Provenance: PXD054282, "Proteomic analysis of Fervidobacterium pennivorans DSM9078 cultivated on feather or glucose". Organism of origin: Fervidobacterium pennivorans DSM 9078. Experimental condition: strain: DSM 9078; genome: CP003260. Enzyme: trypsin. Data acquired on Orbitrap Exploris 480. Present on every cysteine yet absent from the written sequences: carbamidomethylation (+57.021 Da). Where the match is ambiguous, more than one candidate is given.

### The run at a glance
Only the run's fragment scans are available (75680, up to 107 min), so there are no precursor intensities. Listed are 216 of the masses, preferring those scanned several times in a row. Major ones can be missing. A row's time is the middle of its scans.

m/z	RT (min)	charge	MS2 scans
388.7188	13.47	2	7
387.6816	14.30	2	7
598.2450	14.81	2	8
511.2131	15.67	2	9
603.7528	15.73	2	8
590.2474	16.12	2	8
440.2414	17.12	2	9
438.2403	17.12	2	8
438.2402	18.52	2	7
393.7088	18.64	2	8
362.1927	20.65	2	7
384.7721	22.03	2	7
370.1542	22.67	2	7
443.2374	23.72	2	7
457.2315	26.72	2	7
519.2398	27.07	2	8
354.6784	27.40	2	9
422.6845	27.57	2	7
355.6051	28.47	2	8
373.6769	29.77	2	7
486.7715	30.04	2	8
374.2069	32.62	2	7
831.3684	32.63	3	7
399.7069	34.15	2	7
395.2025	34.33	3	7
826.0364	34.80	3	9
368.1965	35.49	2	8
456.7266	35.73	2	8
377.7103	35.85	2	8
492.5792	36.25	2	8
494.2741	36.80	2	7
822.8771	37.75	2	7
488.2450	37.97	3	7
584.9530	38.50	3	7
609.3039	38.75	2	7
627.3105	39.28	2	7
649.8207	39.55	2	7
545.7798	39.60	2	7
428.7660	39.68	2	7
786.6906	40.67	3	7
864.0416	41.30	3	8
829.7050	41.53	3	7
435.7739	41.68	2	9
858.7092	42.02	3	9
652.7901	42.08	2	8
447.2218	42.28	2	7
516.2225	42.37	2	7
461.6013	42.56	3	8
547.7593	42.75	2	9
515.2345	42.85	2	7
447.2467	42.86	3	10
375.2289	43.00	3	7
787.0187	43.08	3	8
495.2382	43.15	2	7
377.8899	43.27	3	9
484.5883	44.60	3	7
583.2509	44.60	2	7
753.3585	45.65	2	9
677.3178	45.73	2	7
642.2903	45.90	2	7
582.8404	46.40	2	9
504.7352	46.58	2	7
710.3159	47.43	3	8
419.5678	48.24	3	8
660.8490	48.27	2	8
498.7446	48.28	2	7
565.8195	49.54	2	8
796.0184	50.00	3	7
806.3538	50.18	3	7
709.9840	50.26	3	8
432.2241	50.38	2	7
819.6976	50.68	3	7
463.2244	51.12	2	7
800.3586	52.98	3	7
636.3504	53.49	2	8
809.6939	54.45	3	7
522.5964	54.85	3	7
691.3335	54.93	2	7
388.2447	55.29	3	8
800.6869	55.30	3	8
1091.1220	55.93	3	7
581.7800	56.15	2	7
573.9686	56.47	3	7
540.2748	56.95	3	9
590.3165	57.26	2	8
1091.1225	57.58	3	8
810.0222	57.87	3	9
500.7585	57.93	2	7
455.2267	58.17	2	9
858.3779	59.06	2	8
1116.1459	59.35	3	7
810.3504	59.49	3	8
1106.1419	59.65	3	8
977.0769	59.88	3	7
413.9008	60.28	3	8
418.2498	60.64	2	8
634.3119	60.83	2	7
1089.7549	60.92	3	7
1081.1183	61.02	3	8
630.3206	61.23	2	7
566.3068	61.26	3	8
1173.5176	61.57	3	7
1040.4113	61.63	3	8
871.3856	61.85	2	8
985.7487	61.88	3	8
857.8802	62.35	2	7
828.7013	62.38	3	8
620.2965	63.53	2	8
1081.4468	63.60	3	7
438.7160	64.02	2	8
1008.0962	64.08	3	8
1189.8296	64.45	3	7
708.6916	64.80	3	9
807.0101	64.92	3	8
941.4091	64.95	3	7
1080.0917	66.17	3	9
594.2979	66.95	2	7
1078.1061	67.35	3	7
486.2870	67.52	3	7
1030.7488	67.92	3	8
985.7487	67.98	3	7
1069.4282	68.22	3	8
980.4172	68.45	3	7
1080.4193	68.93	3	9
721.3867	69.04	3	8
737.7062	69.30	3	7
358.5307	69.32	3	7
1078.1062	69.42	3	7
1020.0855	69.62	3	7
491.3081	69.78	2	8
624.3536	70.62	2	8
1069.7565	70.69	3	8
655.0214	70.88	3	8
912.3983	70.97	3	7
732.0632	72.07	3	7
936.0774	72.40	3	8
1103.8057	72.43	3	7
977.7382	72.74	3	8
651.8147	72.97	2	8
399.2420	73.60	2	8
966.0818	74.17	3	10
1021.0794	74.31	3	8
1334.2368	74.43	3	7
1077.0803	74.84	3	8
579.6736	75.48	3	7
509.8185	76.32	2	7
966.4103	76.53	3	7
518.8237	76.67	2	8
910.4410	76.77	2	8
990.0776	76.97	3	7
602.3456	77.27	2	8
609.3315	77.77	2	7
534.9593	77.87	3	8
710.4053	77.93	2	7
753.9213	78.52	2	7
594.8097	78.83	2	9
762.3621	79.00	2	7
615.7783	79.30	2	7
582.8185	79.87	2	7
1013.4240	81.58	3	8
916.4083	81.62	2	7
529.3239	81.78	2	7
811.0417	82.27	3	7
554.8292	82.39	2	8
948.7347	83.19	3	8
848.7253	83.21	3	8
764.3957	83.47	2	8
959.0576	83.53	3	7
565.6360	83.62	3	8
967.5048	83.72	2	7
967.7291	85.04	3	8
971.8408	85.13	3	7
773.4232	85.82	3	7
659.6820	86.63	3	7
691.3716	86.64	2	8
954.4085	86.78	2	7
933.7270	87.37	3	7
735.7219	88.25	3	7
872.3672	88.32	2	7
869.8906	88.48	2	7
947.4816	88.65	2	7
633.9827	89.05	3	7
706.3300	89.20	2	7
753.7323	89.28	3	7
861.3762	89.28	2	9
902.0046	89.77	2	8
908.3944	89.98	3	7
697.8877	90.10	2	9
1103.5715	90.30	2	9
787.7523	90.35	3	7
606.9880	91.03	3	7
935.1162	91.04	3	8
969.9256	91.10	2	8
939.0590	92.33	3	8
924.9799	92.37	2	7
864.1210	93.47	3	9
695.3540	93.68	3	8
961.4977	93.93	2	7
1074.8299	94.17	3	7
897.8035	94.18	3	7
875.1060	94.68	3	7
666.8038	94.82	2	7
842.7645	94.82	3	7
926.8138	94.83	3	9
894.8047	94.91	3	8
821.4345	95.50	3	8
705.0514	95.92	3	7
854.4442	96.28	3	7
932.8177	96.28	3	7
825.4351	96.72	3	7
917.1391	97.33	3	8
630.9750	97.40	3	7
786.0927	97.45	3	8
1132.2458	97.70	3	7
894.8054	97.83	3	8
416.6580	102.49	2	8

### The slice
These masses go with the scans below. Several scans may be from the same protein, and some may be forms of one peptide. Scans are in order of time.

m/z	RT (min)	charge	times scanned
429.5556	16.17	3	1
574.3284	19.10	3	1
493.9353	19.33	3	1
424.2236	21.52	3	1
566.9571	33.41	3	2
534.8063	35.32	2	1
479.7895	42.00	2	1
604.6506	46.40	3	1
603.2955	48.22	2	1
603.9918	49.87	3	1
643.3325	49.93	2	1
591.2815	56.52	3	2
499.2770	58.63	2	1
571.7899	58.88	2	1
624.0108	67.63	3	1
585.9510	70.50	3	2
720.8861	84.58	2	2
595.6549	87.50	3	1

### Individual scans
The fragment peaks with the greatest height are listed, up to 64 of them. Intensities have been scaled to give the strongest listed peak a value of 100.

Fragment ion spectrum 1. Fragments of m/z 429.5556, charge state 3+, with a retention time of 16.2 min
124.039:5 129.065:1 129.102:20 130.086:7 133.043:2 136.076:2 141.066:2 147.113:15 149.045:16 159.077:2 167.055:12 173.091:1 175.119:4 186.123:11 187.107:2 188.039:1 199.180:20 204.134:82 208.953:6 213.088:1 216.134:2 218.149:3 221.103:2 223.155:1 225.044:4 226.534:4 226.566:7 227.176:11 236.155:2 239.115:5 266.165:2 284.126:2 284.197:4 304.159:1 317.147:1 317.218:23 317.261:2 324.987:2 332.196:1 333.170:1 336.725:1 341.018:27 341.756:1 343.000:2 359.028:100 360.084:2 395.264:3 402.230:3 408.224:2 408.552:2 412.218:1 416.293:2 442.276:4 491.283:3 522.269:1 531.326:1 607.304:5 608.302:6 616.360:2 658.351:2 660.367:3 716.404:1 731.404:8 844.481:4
Fragment ions: y1 +K at 147.113, y3 +RL at 416.293, y4 +D at 531.326, y4^2+ at 266.165, y5 +E at 660.367, y6 +A at 731.404, y7 +I at 844.481, y8^2+ +H at 491.283, y1-H2O at 129.102, y1-NH3 at 130.086, b2-CH4SO at 141.066, prec-CH4SO^3+ at 408.224
Top hit: GM[Oxidation]THIAEDRLK, high

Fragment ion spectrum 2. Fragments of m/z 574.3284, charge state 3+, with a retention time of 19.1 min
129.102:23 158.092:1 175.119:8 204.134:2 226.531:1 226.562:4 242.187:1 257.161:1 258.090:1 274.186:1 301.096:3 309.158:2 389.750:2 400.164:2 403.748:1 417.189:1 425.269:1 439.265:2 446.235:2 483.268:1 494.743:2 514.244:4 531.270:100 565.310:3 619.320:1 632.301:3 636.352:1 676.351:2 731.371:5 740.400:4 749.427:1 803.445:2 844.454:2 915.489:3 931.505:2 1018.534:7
Fragment ions: y2 +GK at 204.134, y5 +NGA at 446.235, y7 +GE at 632.301, y8 +V at 731.371, y9 +I at 844.454, y10 +A at 915.489, y14^2+ at 676.351, y15^2+ +K at 740.400, b2 +IK at 242.187, b7^2+ at 403.748, b8^2+ +A at 439.265, y1-H2O at 129.102, y3-H2O at 257.161
Top hit: IKKGEIHAIVGENGAGK, high

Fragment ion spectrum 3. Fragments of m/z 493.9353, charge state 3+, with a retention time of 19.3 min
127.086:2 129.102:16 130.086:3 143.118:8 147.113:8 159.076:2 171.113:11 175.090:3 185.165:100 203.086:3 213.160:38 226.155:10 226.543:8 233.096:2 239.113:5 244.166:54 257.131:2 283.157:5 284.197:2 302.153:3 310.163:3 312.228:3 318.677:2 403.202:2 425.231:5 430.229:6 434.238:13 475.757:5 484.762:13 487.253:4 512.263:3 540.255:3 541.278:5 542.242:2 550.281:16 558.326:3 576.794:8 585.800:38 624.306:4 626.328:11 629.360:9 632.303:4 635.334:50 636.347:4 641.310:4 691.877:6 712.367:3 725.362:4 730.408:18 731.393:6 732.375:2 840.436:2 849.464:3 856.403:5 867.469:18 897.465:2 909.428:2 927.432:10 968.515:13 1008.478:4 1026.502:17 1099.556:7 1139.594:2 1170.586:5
Compared with scan 2, the neutral mass is about 241.18 Da lighter. The peaks in common include scan 2's y7. Moved by the same mass, divided by the ion's charge: scan 2's b7^2+ to 283.157 (b5^2+ here), b8^2+ to 318.677 (b6^2+ here).
Fragment ions: y1 +K at 147.113, y7 at 632.303, b5^2+ at 283.157, b6 +A at 636.347, b6^2+ at 318.677, y1-H2O at 129.102, y1-NH3 at 130.086, b6-NH3^2+ at 310.163
Top hit: KGEIHAIVGENGAGK, high
Likely co-fragmented peptide: VIVAMTHTAKGEPK [z=3] - b2 at 213.160, y2 at 244.166, b3 at 312.228, y4 at 430.229, y5 at 558.326, y6 at 629.360, y7 at 730.408, y8 at 867.469, y9 at 968.515, y10 at 1099.556

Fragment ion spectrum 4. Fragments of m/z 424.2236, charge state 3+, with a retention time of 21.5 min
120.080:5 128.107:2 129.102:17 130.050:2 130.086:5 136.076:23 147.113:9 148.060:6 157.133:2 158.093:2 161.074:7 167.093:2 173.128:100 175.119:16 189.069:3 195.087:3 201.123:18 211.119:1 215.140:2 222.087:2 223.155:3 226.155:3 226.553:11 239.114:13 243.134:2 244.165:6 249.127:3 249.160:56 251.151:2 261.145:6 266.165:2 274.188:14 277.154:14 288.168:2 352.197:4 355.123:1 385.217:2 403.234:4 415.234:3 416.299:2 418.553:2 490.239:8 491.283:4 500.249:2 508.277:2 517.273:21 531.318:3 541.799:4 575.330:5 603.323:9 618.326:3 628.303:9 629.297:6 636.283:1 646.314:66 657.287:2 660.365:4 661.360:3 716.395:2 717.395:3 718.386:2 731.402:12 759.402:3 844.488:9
Against scan 1, this peptide measures about 16.00 Da lighter. The peaks in common include that scan's y1, y3, y4, y4^2+, y5, y6 and y7.
Fragment ions: y1 +K at 147.113, y3 +RL at 416.299, y4 +D at 531.318, y4^2+ at 266.165, y5 +E at 660.365, y6 +A at 731.402, y7 +I at 844.488, y9^2+ +TH at 541.799, b2 +GM at 189.069, y1-H2O at 129.102, y1-NH3 at 130.086, a2 at 161.074, prec-NH3^3+ at 418.553
Top hit: GMTHIAEDRLK, high

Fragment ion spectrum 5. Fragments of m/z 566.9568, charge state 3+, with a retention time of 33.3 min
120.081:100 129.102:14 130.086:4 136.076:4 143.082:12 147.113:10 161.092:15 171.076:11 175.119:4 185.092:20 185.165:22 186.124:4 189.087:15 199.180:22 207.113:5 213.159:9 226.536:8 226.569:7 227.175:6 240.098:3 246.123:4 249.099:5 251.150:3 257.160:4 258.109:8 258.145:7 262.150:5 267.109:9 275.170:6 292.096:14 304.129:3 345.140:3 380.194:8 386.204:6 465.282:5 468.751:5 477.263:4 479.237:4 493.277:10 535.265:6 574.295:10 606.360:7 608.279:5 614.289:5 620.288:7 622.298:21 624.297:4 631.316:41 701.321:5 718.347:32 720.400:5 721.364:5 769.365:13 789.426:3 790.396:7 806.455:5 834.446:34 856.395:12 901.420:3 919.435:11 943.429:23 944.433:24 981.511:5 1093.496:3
Fragment ions: y1 +K at 147.113, y2 +Q at 275.170, y5 +GNQ at 574.295, y6 +G at 631.316, y7 +S at 718.347, y11 at 1093.496, b2 +II at 227.175, b4 +EH at 493.277, b5 +L at 606.360, b7 +GG at 720.400, b8 +N at 834.446, b9 +F at 981.511, y1-H2O at 129.102, y1-NH3 at 130.086, y2-H2O at 257.160, y2-NH3 at 258.145, y3-NH3 at 386.204, y6-NH3 at 614.289, y7-NH3 at 701.321, a2 at 199.180, a4 at 465.282, a8 at 806.455, internal EH-H2O at 249.099, internal HL at 251.150, internal EH at 267.109, internal IEH at 380.194, immonium F at 120.081
Top hit: IIEHLGGNFSGGNQQK, very high
Likely co-fragmented peptide: STSSFSCLSR [z=2] - y1 at 175.119, b2 at 189.087, y2 at 262.150, y4 at 535.265, y5 at 622.298, y6 at 769.365, y7 at 856.395, y8 at 943.429

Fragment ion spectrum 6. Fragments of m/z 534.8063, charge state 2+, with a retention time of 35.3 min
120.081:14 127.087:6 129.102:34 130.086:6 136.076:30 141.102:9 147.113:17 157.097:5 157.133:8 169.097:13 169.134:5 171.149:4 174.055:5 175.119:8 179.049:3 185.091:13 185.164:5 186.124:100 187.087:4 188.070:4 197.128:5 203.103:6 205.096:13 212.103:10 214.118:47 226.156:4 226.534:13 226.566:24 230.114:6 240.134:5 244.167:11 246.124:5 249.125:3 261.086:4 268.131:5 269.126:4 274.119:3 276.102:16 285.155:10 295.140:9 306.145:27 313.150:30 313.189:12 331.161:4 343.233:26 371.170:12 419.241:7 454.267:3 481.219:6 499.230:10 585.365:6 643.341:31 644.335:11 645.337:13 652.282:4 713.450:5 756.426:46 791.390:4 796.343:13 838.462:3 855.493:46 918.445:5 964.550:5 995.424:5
Fragment ions: y1 +K at 147.113, y3 +PV at 343.233, y6 +GNE at 643.341, y7 +L at 756.426, y8 +V at 855.493, b2 +NV at 214.118, b3 +V at 313.189, y1-H2O at 129.102, y1-NH3 at 130.086, y4-H2O at 454.267, y8-NH3 at 838.462, y8-H2O^2+ at 419.241, a2 at 186.124, internal PV-CO at 169.134, internal PV at 197.128, internal LGN at 285.155
Top hit: NVVLGNEPVK, very high

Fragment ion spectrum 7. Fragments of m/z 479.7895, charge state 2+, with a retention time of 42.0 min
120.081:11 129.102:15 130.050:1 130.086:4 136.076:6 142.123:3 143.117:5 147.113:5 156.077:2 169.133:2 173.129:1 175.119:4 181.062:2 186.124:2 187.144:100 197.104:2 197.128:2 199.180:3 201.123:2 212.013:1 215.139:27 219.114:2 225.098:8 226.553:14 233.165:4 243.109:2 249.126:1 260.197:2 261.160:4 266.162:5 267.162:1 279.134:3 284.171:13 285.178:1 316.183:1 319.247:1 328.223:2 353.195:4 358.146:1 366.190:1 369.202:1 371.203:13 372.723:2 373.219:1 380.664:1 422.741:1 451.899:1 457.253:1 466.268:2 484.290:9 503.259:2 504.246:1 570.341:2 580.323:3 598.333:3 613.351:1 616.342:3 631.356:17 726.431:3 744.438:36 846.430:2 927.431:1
Fragment ions: y1 +K at 147.113, y2 +H at 284.171, y3 +S at 371.203, y4 +I at 484.290, y5 +F at 631.356, y5^2+ at 316.183, y6 +L at 744.438, y6^2+ at 372.723, b2 +TI at 215.139, b3 +L at 328.223, y1-H2O at 129.102, y1-NH3 at 130.086, y2-H2O at 266.162, y3-H2O at 353.195, y5-H2O at 613.351, y6-H2O at 726.431, b2-H2O at 197.128, a2 at 187.144, internal IS-CO at 173.129, internal SH-CO at 197.104, internal IS at 201.123, internal SH at 225.098, internal LF-CO at 233.165, internal LF at 261.160, immonium F at 120.081
Top hit: TILFISHK, very high

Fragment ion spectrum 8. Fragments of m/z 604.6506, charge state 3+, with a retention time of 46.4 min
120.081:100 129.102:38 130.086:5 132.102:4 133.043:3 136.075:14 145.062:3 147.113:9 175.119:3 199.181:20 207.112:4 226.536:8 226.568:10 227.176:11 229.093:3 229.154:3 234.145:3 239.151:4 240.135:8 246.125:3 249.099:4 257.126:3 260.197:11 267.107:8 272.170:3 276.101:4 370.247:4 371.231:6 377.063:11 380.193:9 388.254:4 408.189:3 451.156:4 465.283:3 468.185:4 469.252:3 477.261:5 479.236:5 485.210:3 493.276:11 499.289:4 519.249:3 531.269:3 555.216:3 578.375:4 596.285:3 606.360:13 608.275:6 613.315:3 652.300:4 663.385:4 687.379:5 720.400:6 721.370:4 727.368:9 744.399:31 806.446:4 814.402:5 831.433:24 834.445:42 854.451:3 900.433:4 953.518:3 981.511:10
Against scan 5, this peptide measures about 113.08 Da heavier. The peaks in common include scan 5's b2, b4, b5, b7, b8 and b9. Shifted by that mass: that scan's y1 to 260.197 (y2 here), y2 to 388.254 (y3 here), y5 to 687.379 (y6 here), y6 to 744.399 (y7 here), y7 to 831.433 (y8 here).
Fragment ions: y1 +L at 132.102, y2 +K at 260.197, y3 +Q at 388.254, y6 +GNQ at 687.379, y7 +G at 744.399, y8 +S at 831.433, b2 +II at 227.176, b4 +EH at 493.276, b5 +L at 606.360, b6 +G at 663.385, b7 +G at 720.400, b8 +N at 834.445, b9 +F at 981.511, y3-H2O at 370.247, y3-NH3 at 371.231, y4-NH3 at 499.289, y7-NH3 at 727.368, y8-NH3 at 814.402, a2 at 199.181, a4 at 465.283, a8 at 806.446, a9 at 953.518, internal SG at 145.062, internal GGN at 229.093, internal EH-H2O at 249.099, internal QQ at 257.126, internal EH at 267.107, internal IEH at 380.193, immonium F at 120.081
Top hit: IIEHLGGNFSGGNQQKL, very high

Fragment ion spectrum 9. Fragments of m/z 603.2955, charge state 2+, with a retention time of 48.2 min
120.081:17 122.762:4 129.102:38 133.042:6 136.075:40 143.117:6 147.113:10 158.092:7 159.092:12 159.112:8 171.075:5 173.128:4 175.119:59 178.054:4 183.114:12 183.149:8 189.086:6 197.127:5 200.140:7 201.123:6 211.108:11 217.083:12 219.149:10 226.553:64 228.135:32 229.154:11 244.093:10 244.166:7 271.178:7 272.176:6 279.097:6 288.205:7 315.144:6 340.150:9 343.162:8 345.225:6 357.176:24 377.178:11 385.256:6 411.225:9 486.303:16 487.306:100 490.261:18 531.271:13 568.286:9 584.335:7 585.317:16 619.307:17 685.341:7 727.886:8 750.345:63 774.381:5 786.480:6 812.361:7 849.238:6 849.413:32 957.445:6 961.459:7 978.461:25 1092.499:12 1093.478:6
Fragment ions: y1 +R at 175.119, y3 +SD at 377.178, y4 +I at 490.261, y5 +E at 619.307, y6 +M at 750.345, y7 +V at 849.413, y8 +E at 978.461, y9 +N at 1092.499, b2 +LN at 228.135, b3 +E at 357.176, y1-NH3 at 158.092, b2-NH3 at 211.108, b3-NH3 at 340.150, a2 at 200.140, internal NEV at 343.162
Top hit: LNEVMEISDR, very high

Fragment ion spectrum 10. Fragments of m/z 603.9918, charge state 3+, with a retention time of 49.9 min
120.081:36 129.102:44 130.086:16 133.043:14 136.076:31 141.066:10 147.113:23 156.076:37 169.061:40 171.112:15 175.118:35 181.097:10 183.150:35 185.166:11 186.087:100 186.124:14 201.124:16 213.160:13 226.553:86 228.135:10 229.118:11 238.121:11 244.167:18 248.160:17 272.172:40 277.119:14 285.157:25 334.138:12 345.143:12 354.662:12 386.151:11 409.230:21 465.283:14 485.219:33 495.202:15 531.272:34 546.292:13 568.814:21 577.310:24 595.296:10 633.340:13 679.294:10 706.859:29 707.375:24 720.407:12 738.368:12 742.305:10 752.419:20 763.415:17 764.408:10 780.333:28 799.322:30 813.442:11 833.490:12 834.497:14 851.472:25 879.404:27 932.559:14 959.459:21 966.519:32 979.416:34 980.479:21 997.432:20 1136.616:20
Fragment ions: y1 +R at 175.118, y2 +P at 272.172, y3 +H at 409.230, y6 +TNK at 752.419, y7 +V at 851.472, y8 +D at 966.519, y10 +GI at 1136.616, y10^2+ at 568.814, y11^2+ +E at 633.340, y12^2+ +F at 706.859, y13^2+ +L at 763.415, b2 +GQ at 186.087, b3 +V at 285.157, y7-H2O at 833.490, b2-NH3 at 169.061, internal FEG at 334.138, immonium F at 120.081
Top hit: GQVLFEGIDVTNKHPR, very high

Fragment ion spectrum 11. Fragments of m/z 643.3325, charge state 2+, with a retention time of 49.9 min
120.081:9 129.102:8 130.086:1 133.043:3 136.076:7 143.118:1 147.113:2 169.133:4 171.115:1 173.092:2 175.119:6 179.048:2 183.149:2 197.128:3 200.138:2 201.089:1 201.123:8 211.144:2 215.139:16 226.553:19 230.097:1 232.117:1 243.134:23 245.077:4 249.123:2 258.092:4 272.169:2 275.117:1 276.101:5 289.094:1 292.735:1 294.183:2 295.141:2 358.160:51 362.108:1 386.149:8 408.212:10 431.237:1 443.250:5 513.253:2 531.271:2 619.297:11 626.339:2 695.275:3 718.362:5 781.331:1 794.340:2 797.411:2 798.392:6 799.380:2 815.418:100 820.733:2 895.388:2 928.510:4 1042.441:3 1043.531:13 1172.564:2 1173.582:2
Fragment ions: y1 +R at 175.119, y3 +QQ at 431.237, y5 +GM at 619.297, y6 +V at 718.362, y7 +P at 815.418, y7^2+ at 408.212, y8 +I at 928.510, y9 +D at 1043.531, y10 +E at 1172.564, b2 +IE at 243.134, b3 +D at 358.160, y7-NH3 at 798.392, a2 at 215.139, internal PV-CO at 169.133, internal IP-CO at 183.149, internal PV at 197.128, internal IP at 211.144, internal ED at 245.077
Top hit: IEDIPVGMQQR, very high

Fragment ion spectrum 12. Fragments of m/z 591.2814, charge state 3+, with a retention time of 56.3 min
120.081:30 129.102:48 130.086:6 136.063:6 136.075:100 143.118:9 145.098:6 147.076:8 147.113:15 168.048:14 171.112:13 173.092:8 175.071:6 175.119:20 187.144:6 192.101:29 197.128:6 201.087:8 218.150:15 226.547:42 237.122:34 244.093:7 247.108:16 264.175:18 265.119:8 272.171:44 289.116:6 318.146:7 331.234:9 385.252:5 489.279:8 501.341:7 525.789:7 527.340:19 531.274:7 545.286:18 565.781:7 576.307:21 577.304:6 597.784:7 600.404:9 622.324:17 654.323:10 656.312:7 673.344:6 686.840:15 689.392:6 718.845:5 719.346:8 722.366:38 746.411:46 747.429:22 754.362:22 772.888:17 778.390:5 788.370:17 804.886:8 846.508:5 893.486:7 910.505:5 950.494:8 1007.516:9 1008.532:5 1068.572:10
Fragment ions: y1 +R at 175.119, y2 +P at 272.171, y4 +VR at 527.340, y4^2+ at 264.175, y9^2+ at 597.784, y10^2+ +L at 654.323, y11^2+ +E at 718.845, y12^2+ +A at 754.362, y13^2+ +T at 804.886, b2 +YT at 265.119, y9-CH4SO^2+ at 565.781, y10-CH4SO^2+ at 622.324, y12-CH4SO^2+ at 722.366, y13-CH4SO^2+ at 772.888, b2-H2O at 247.108, b3-H2O at 318.146, a2 at 237.122, immonium F at 120.081, immonium Y at 136.075, y11^2+ isotope at 719.346
Top hit: YTAELM[Oxidation]EEFDVRPR, very high
Likely co-fragmented peptide: IGTYM[Oxidation]VAVLAK [z=2] - y1 at 147.113, b2 at 171.112, y2 at 218.150, y3 at 331.234, y5 at 501.341, y6 at 600.404, y8 at 910.505, y10 at 1068.572

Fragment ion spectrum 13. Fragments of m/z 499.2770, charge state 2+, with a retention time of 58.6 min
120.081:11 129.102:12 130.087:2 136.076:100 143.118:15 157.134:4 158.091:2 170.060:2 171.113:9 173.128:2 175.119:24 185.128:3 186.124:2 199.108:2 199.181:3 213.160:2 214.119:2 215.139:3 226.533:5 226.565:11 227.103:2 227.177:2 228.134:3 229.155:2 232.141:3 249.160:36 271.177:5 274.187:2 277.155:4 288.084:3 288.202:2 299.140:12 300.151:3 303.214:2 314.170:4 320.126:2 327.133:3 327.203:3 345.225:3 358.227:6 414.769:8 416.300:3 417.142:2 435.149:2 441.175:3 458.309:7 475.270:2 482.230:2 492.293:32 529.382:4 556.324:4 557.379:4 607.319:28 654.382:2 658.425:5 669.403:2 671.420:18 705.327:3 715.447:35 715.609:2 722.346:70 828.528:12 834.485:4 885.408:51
Fragment ions: y1 +R at 175.119, y2 +G at 232.141, y3 +L at 345.225, y4 +I at 458.309, y5 +V at 557.379, y6 +N at 671.420, y7 +Y at 834.485, b2 +YY at 327.133, b3 +N at 441.175, y1-NH3 at 158.091, a2 at 299.140, internal NVI at 327.203, immonium Y at 136.076
Top hit: YYNVILGR, high

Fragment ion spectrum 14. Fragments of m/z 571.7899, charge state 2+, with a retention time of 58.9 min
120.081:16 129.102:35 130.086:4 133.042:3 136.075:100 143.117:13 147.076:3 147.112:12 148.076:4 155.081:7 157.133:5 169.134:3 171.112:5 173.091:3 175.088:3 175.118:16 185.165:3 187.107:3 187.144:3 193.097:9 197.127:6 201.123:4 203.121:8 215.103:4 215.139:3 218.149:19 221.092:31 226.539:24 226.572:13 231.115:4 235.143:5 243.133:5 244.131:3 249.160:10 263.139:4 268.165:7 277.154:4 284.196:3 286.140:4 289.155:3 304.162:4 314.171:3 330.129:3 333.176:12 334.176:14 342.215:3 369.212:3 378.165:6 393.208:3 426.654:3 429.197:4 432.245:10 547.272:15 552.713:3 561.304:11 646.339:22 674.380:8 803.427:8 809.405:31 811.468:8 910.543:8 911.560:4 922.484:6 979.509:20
Fragment ions: y1 +K at 147.112, y2 +A at 218.149, y3 +D at 333.176, y4 +V at 432.245, y5 +D at 547.272, y6 +V at 646.339, y7 +Y at 809.405, y8 +L at 922.484, y9 +G at 979.509, b2 +YG at 221.092, b3 +L at 334.176, y1-H2O at 129.102, y1-NH3 at 130.086, y2-NH3 at 201.123, a2 at 193.097, internal GL-CO at 143.117, internal GL at 171.112, internal VD-CO at 187.107, internal VD at 215.103, internal YV-CO at 235.143, internal LY-CO at 249.160, internal YV at 263.139, internal LY at 277.154, internal VDA at 286.140, internal VDV at 314.171, internal DVD at 330.129, internal YVD at 378.165, internal VDVD at 429.197, immonium Y at 136.075
Top hit: YGLYVDVDAK, very high

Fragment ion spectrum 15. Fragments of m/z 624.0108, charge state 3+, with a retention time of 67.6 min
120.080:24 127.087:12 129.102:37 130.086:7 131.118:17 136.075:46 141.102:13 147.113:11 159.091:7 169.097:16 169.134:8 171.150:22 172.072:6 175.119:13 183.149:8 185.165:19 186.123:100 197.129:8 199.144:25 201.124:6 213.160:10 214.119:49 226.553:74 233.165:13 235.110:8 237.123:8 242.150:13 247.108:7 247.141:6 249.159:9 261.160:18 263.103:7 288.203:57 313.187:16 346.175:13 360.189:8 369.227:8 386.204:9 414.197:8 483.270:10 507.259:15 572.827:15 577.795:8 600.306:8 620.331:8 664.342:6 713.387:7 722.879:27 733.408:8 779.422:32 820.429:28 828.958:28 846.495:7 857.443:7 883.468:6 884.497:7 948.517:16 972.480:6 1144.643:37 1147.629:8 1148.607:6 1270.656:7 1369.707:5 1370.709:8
Fragment ions: y1 +R at 175.119, y2 +L at 288.203, y5 +NFD at 664.342, y7 +GV at 820.429, y8 +K at 948.517, y10 +PV at 1144.643, y10^2+ at 572.827, y13^2+ +GNE at 722.879, y14^2+ +L at 779.422, y15^2+ +V at 828.958, b2 +NV at 214.119, b3 +V at 313.187, y3-NH3 at 386.204, y12-H2O at 1369.707, y12-NH3 at 1370.709, a2 at 186.123, internal PV-CO at 169.134, internal VV-CO at 171.150, internal GN at 172.072, internal VL-CO at 185.165, internal PV at 197.129, internal VV at 199.144, internal VL at 213.160, internal FD-CO at 235.110, internal FD at 263.103, internal LGNE at 414.197, immonium F at 120.080
Top hit: NVVLGNEPVKGVNFDLR, low or NVVLGNEPVKGVNFDIR, low

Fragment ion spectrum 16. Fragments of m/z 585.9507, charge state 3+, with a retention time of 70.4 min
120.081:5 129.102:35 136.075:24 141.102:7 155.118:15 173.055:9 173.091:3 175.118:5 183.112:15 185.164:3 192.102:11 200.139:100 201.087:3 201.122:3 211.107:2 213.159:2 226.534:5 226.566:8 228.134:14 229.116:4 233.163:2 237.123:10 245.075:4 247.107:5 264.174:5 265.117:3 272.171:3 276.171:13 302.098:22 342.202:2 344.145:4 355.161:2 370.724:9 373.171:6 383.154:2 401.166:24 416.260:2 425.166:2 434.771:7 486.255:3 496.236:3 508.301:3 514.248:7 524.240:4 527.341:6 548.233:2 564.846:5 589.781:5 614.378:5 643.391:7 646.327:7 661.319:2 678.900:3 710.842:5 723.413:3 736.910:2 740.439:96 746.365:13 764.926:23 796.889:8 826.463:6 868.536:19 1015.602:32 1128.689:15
Relative to scan 12, this peptide measures about 15.99 Da lighter. The peaks in common include that scan's b2, y1, y2, y4 and y4^2+. Shifted by that mass, divided by the ion's charge: that scan's y9^2+ to 589.781, y10^2+ to 646.327, y11^2+ to 710.842, y12^2+ to 746.365, y13^2+ to 796.889.
Fragment ions: y1 +R at 175.118, y2 +P at 272.171, y4 +VR at 527.341, y4^2+ at 264.174, y9^2+ at 589.781, y10^2+ +L at 646.327, y11^2+ +E at 710.842, y12^2+ +A at 746.365, y13^2+ +T at 796.889, b2 +YT at 265.117, b2-H2O at 247.107, a2 at 237.123, immonium F at 120.081, immonium Y at 136.075
Top hit: YTAELMEEFDVRPR, very high
Likely co-fragmented peptide: NIGDEVIFKPGGIIQR [z=3] - b2 at 228.134, y3 at 416.260, y6 at 643.391, y7 at 740.439, y8 at 868.536, y9 at 1015.602, y10 at 1128.689

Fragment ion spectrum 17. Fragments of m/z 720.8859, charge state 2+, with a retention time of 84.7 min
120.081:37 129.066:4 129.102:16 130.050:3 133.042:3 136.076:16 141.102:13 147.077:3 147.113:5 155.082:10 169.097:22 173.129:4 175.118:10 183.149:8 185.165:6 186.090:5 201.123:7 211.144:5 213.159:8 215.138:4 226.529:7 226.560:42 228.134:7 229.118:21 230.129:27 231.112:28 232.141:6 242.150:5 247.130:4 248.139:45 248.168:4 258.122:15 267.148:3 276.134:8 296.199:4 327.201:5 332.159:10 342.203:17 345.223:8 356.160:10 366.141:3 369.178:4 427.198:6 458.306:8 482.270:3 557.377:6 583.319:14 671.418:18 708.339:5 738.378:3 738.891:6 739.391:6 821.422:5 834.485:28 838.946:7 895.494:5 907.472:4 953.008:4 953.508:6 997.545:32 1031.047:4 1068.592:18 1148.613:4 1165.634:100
Compared with scan 13, this peptide measures about 443.22 Da heavier. Shared peaks include that scan's y1, y2, y3, y4, y5, y6 and y7.
Fragment ions: y1 +R at 175.118, y2 +G at 232.141, y3 +L at 345.223, y4 +I at 458.306, y5 +V at 557.377, y6 +N at 671.418, y7 +Y at 834.485, y8 +Y at 997.545, y9 +A at 1068.592, y10 +P at 1165.634, y10^2+ at 583.319, b2 +QF at 276.134, y10-NH3 at 1148.613, b2-H2O at 258.122, b3-NH3 at 356.160, b4-NH3 at 427.198, a2 at 248.139, internal PA-CO at 141.102, internal PA at 169.097, internal VI-CO at 185.165, internal VI at 213.159, internal NVI at 327.201, internal PAY at 332.159, internal PAYYNV at 708.339, immonium F at 120.081, immonium Y at 136.076
Top hit: QFPAYYNVILGR, very high

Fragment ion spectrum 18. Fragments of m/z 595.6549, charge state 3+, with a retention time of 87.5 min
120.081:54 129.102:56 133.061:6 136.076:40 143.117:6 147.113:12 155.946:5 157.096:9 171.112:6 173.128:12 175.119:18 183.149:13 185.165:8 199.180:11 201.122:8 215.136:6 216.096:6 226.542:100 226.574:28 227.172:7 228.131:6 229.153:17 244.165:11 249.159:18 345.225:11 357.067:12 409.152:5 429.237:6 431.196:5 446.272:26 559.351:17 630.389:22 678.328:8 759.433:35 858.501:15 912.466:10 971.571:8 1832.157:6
Fragment ions: y1 +R at 175.119, y3 +GL at 345.225, y4 +T at 446.272, y5 +I at 559.351, y6 +A at 630.389, y7 +E at 759.433, y8 +V at 858.501, y9 +L at 971.571, b2 +GV at 157.096, b3 +A at 228.131, y4-NH3 at 429.237, a2 at 129.102
Top hit: GVAGNGQTELVEAITGLR, very high

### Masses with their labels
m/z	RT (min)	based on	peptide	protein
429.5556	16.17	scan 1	GM[Oxidation]THIAEDRLK	ATPase component of uncharacterized ABC-type transporter (H9U9H5)
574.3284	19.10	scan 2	IKKGEIHAIVGENGAGK	ATPase component of uncharacterized ABC-type transporter (H9U9H5)
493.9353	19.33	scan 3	KGEIHAIVGENGAGK	ATPase component of uncharacterized ABC-type transporter (H9U9H5)
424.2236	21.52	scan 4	GMTHIAEDRLK	ATPase component of uncharacterized ABC-type transporter (H9U9H5)
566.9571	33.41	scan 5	IIEHLGGNFSGGNQQK	ATPase component of uncharacterized ABC-type transporter (H9U9H5)
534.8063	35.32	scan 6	NVVLGNEPVK	ATPase component of uncharacterized ABC-type transporter (H9U9H5)
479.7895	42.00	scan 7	TILFISHK	ATPase component of uncharacterized ABC-type transporter (H9U9H5)
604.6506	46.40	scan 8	IIEHLGGNFSGGNQQKL	ATPase component of uncharacterized ABC-type transporter (H9U9H5)
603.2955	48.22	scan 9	LNEVMEISDR	ATPase component of uncharacterized ABC-type transporter (H9U9H5)
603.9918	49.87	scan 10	GQVLFEGIDVTNKHPR	ATPase component of uncharacterized ABC-type transporter (H9U9H5)
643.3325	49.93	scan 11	IEDIPVGMQQR	ATPase component of uncharacterized ABC-type transporter (H9U9H5)
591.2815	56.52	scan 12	YTAELM[Oxidation]EEFDVRPR	ATPase component of uncharacterized ABC-type transporter (H9U9H5)
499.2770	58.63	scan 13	YYNVILGR	ATPase component of uncharacterized ABC-type transporter (H9U9H5)
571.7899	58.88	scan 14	YGLYVDVDAK	ATPase component of uncharacterized ABC-type transporter (H9U9H5)
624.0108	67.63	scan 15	NVVLGNEPVKGVNFDLR (I or L uncertain)	ATPase component of uncharacterized ABC-type transporter (H9U9H5)
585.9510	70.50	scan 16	YTAELMEEFDVRPR	ATPase component of uncharacterized ABC-type transporter (H9U9H5)
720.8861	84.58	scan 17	QFPAYYNVILGR	ATPase component of uncharacterized ABC-type transporter (H9U9H5)
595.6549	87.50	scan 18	GVAGNGQTELVEAITGLR	ATPase component of uncharacterized ABC-type transporter (H9U9H5)

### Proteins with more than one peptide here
- Scans 1, 2, 3, 4, 5, 6, 7, 8, 9, 10, 11, 12, 13, 14, 15, 16, 17 and 18: 16 peptides of ATPase component of uncharacterized ABC-type transporter (Ferpe_0005, H9U9H5). These scans cover residues 46-62, 118-134, 147-167, 211-228, 309-326, 331-346, 352-362, 368-379 and 399-429 of its 529 residues.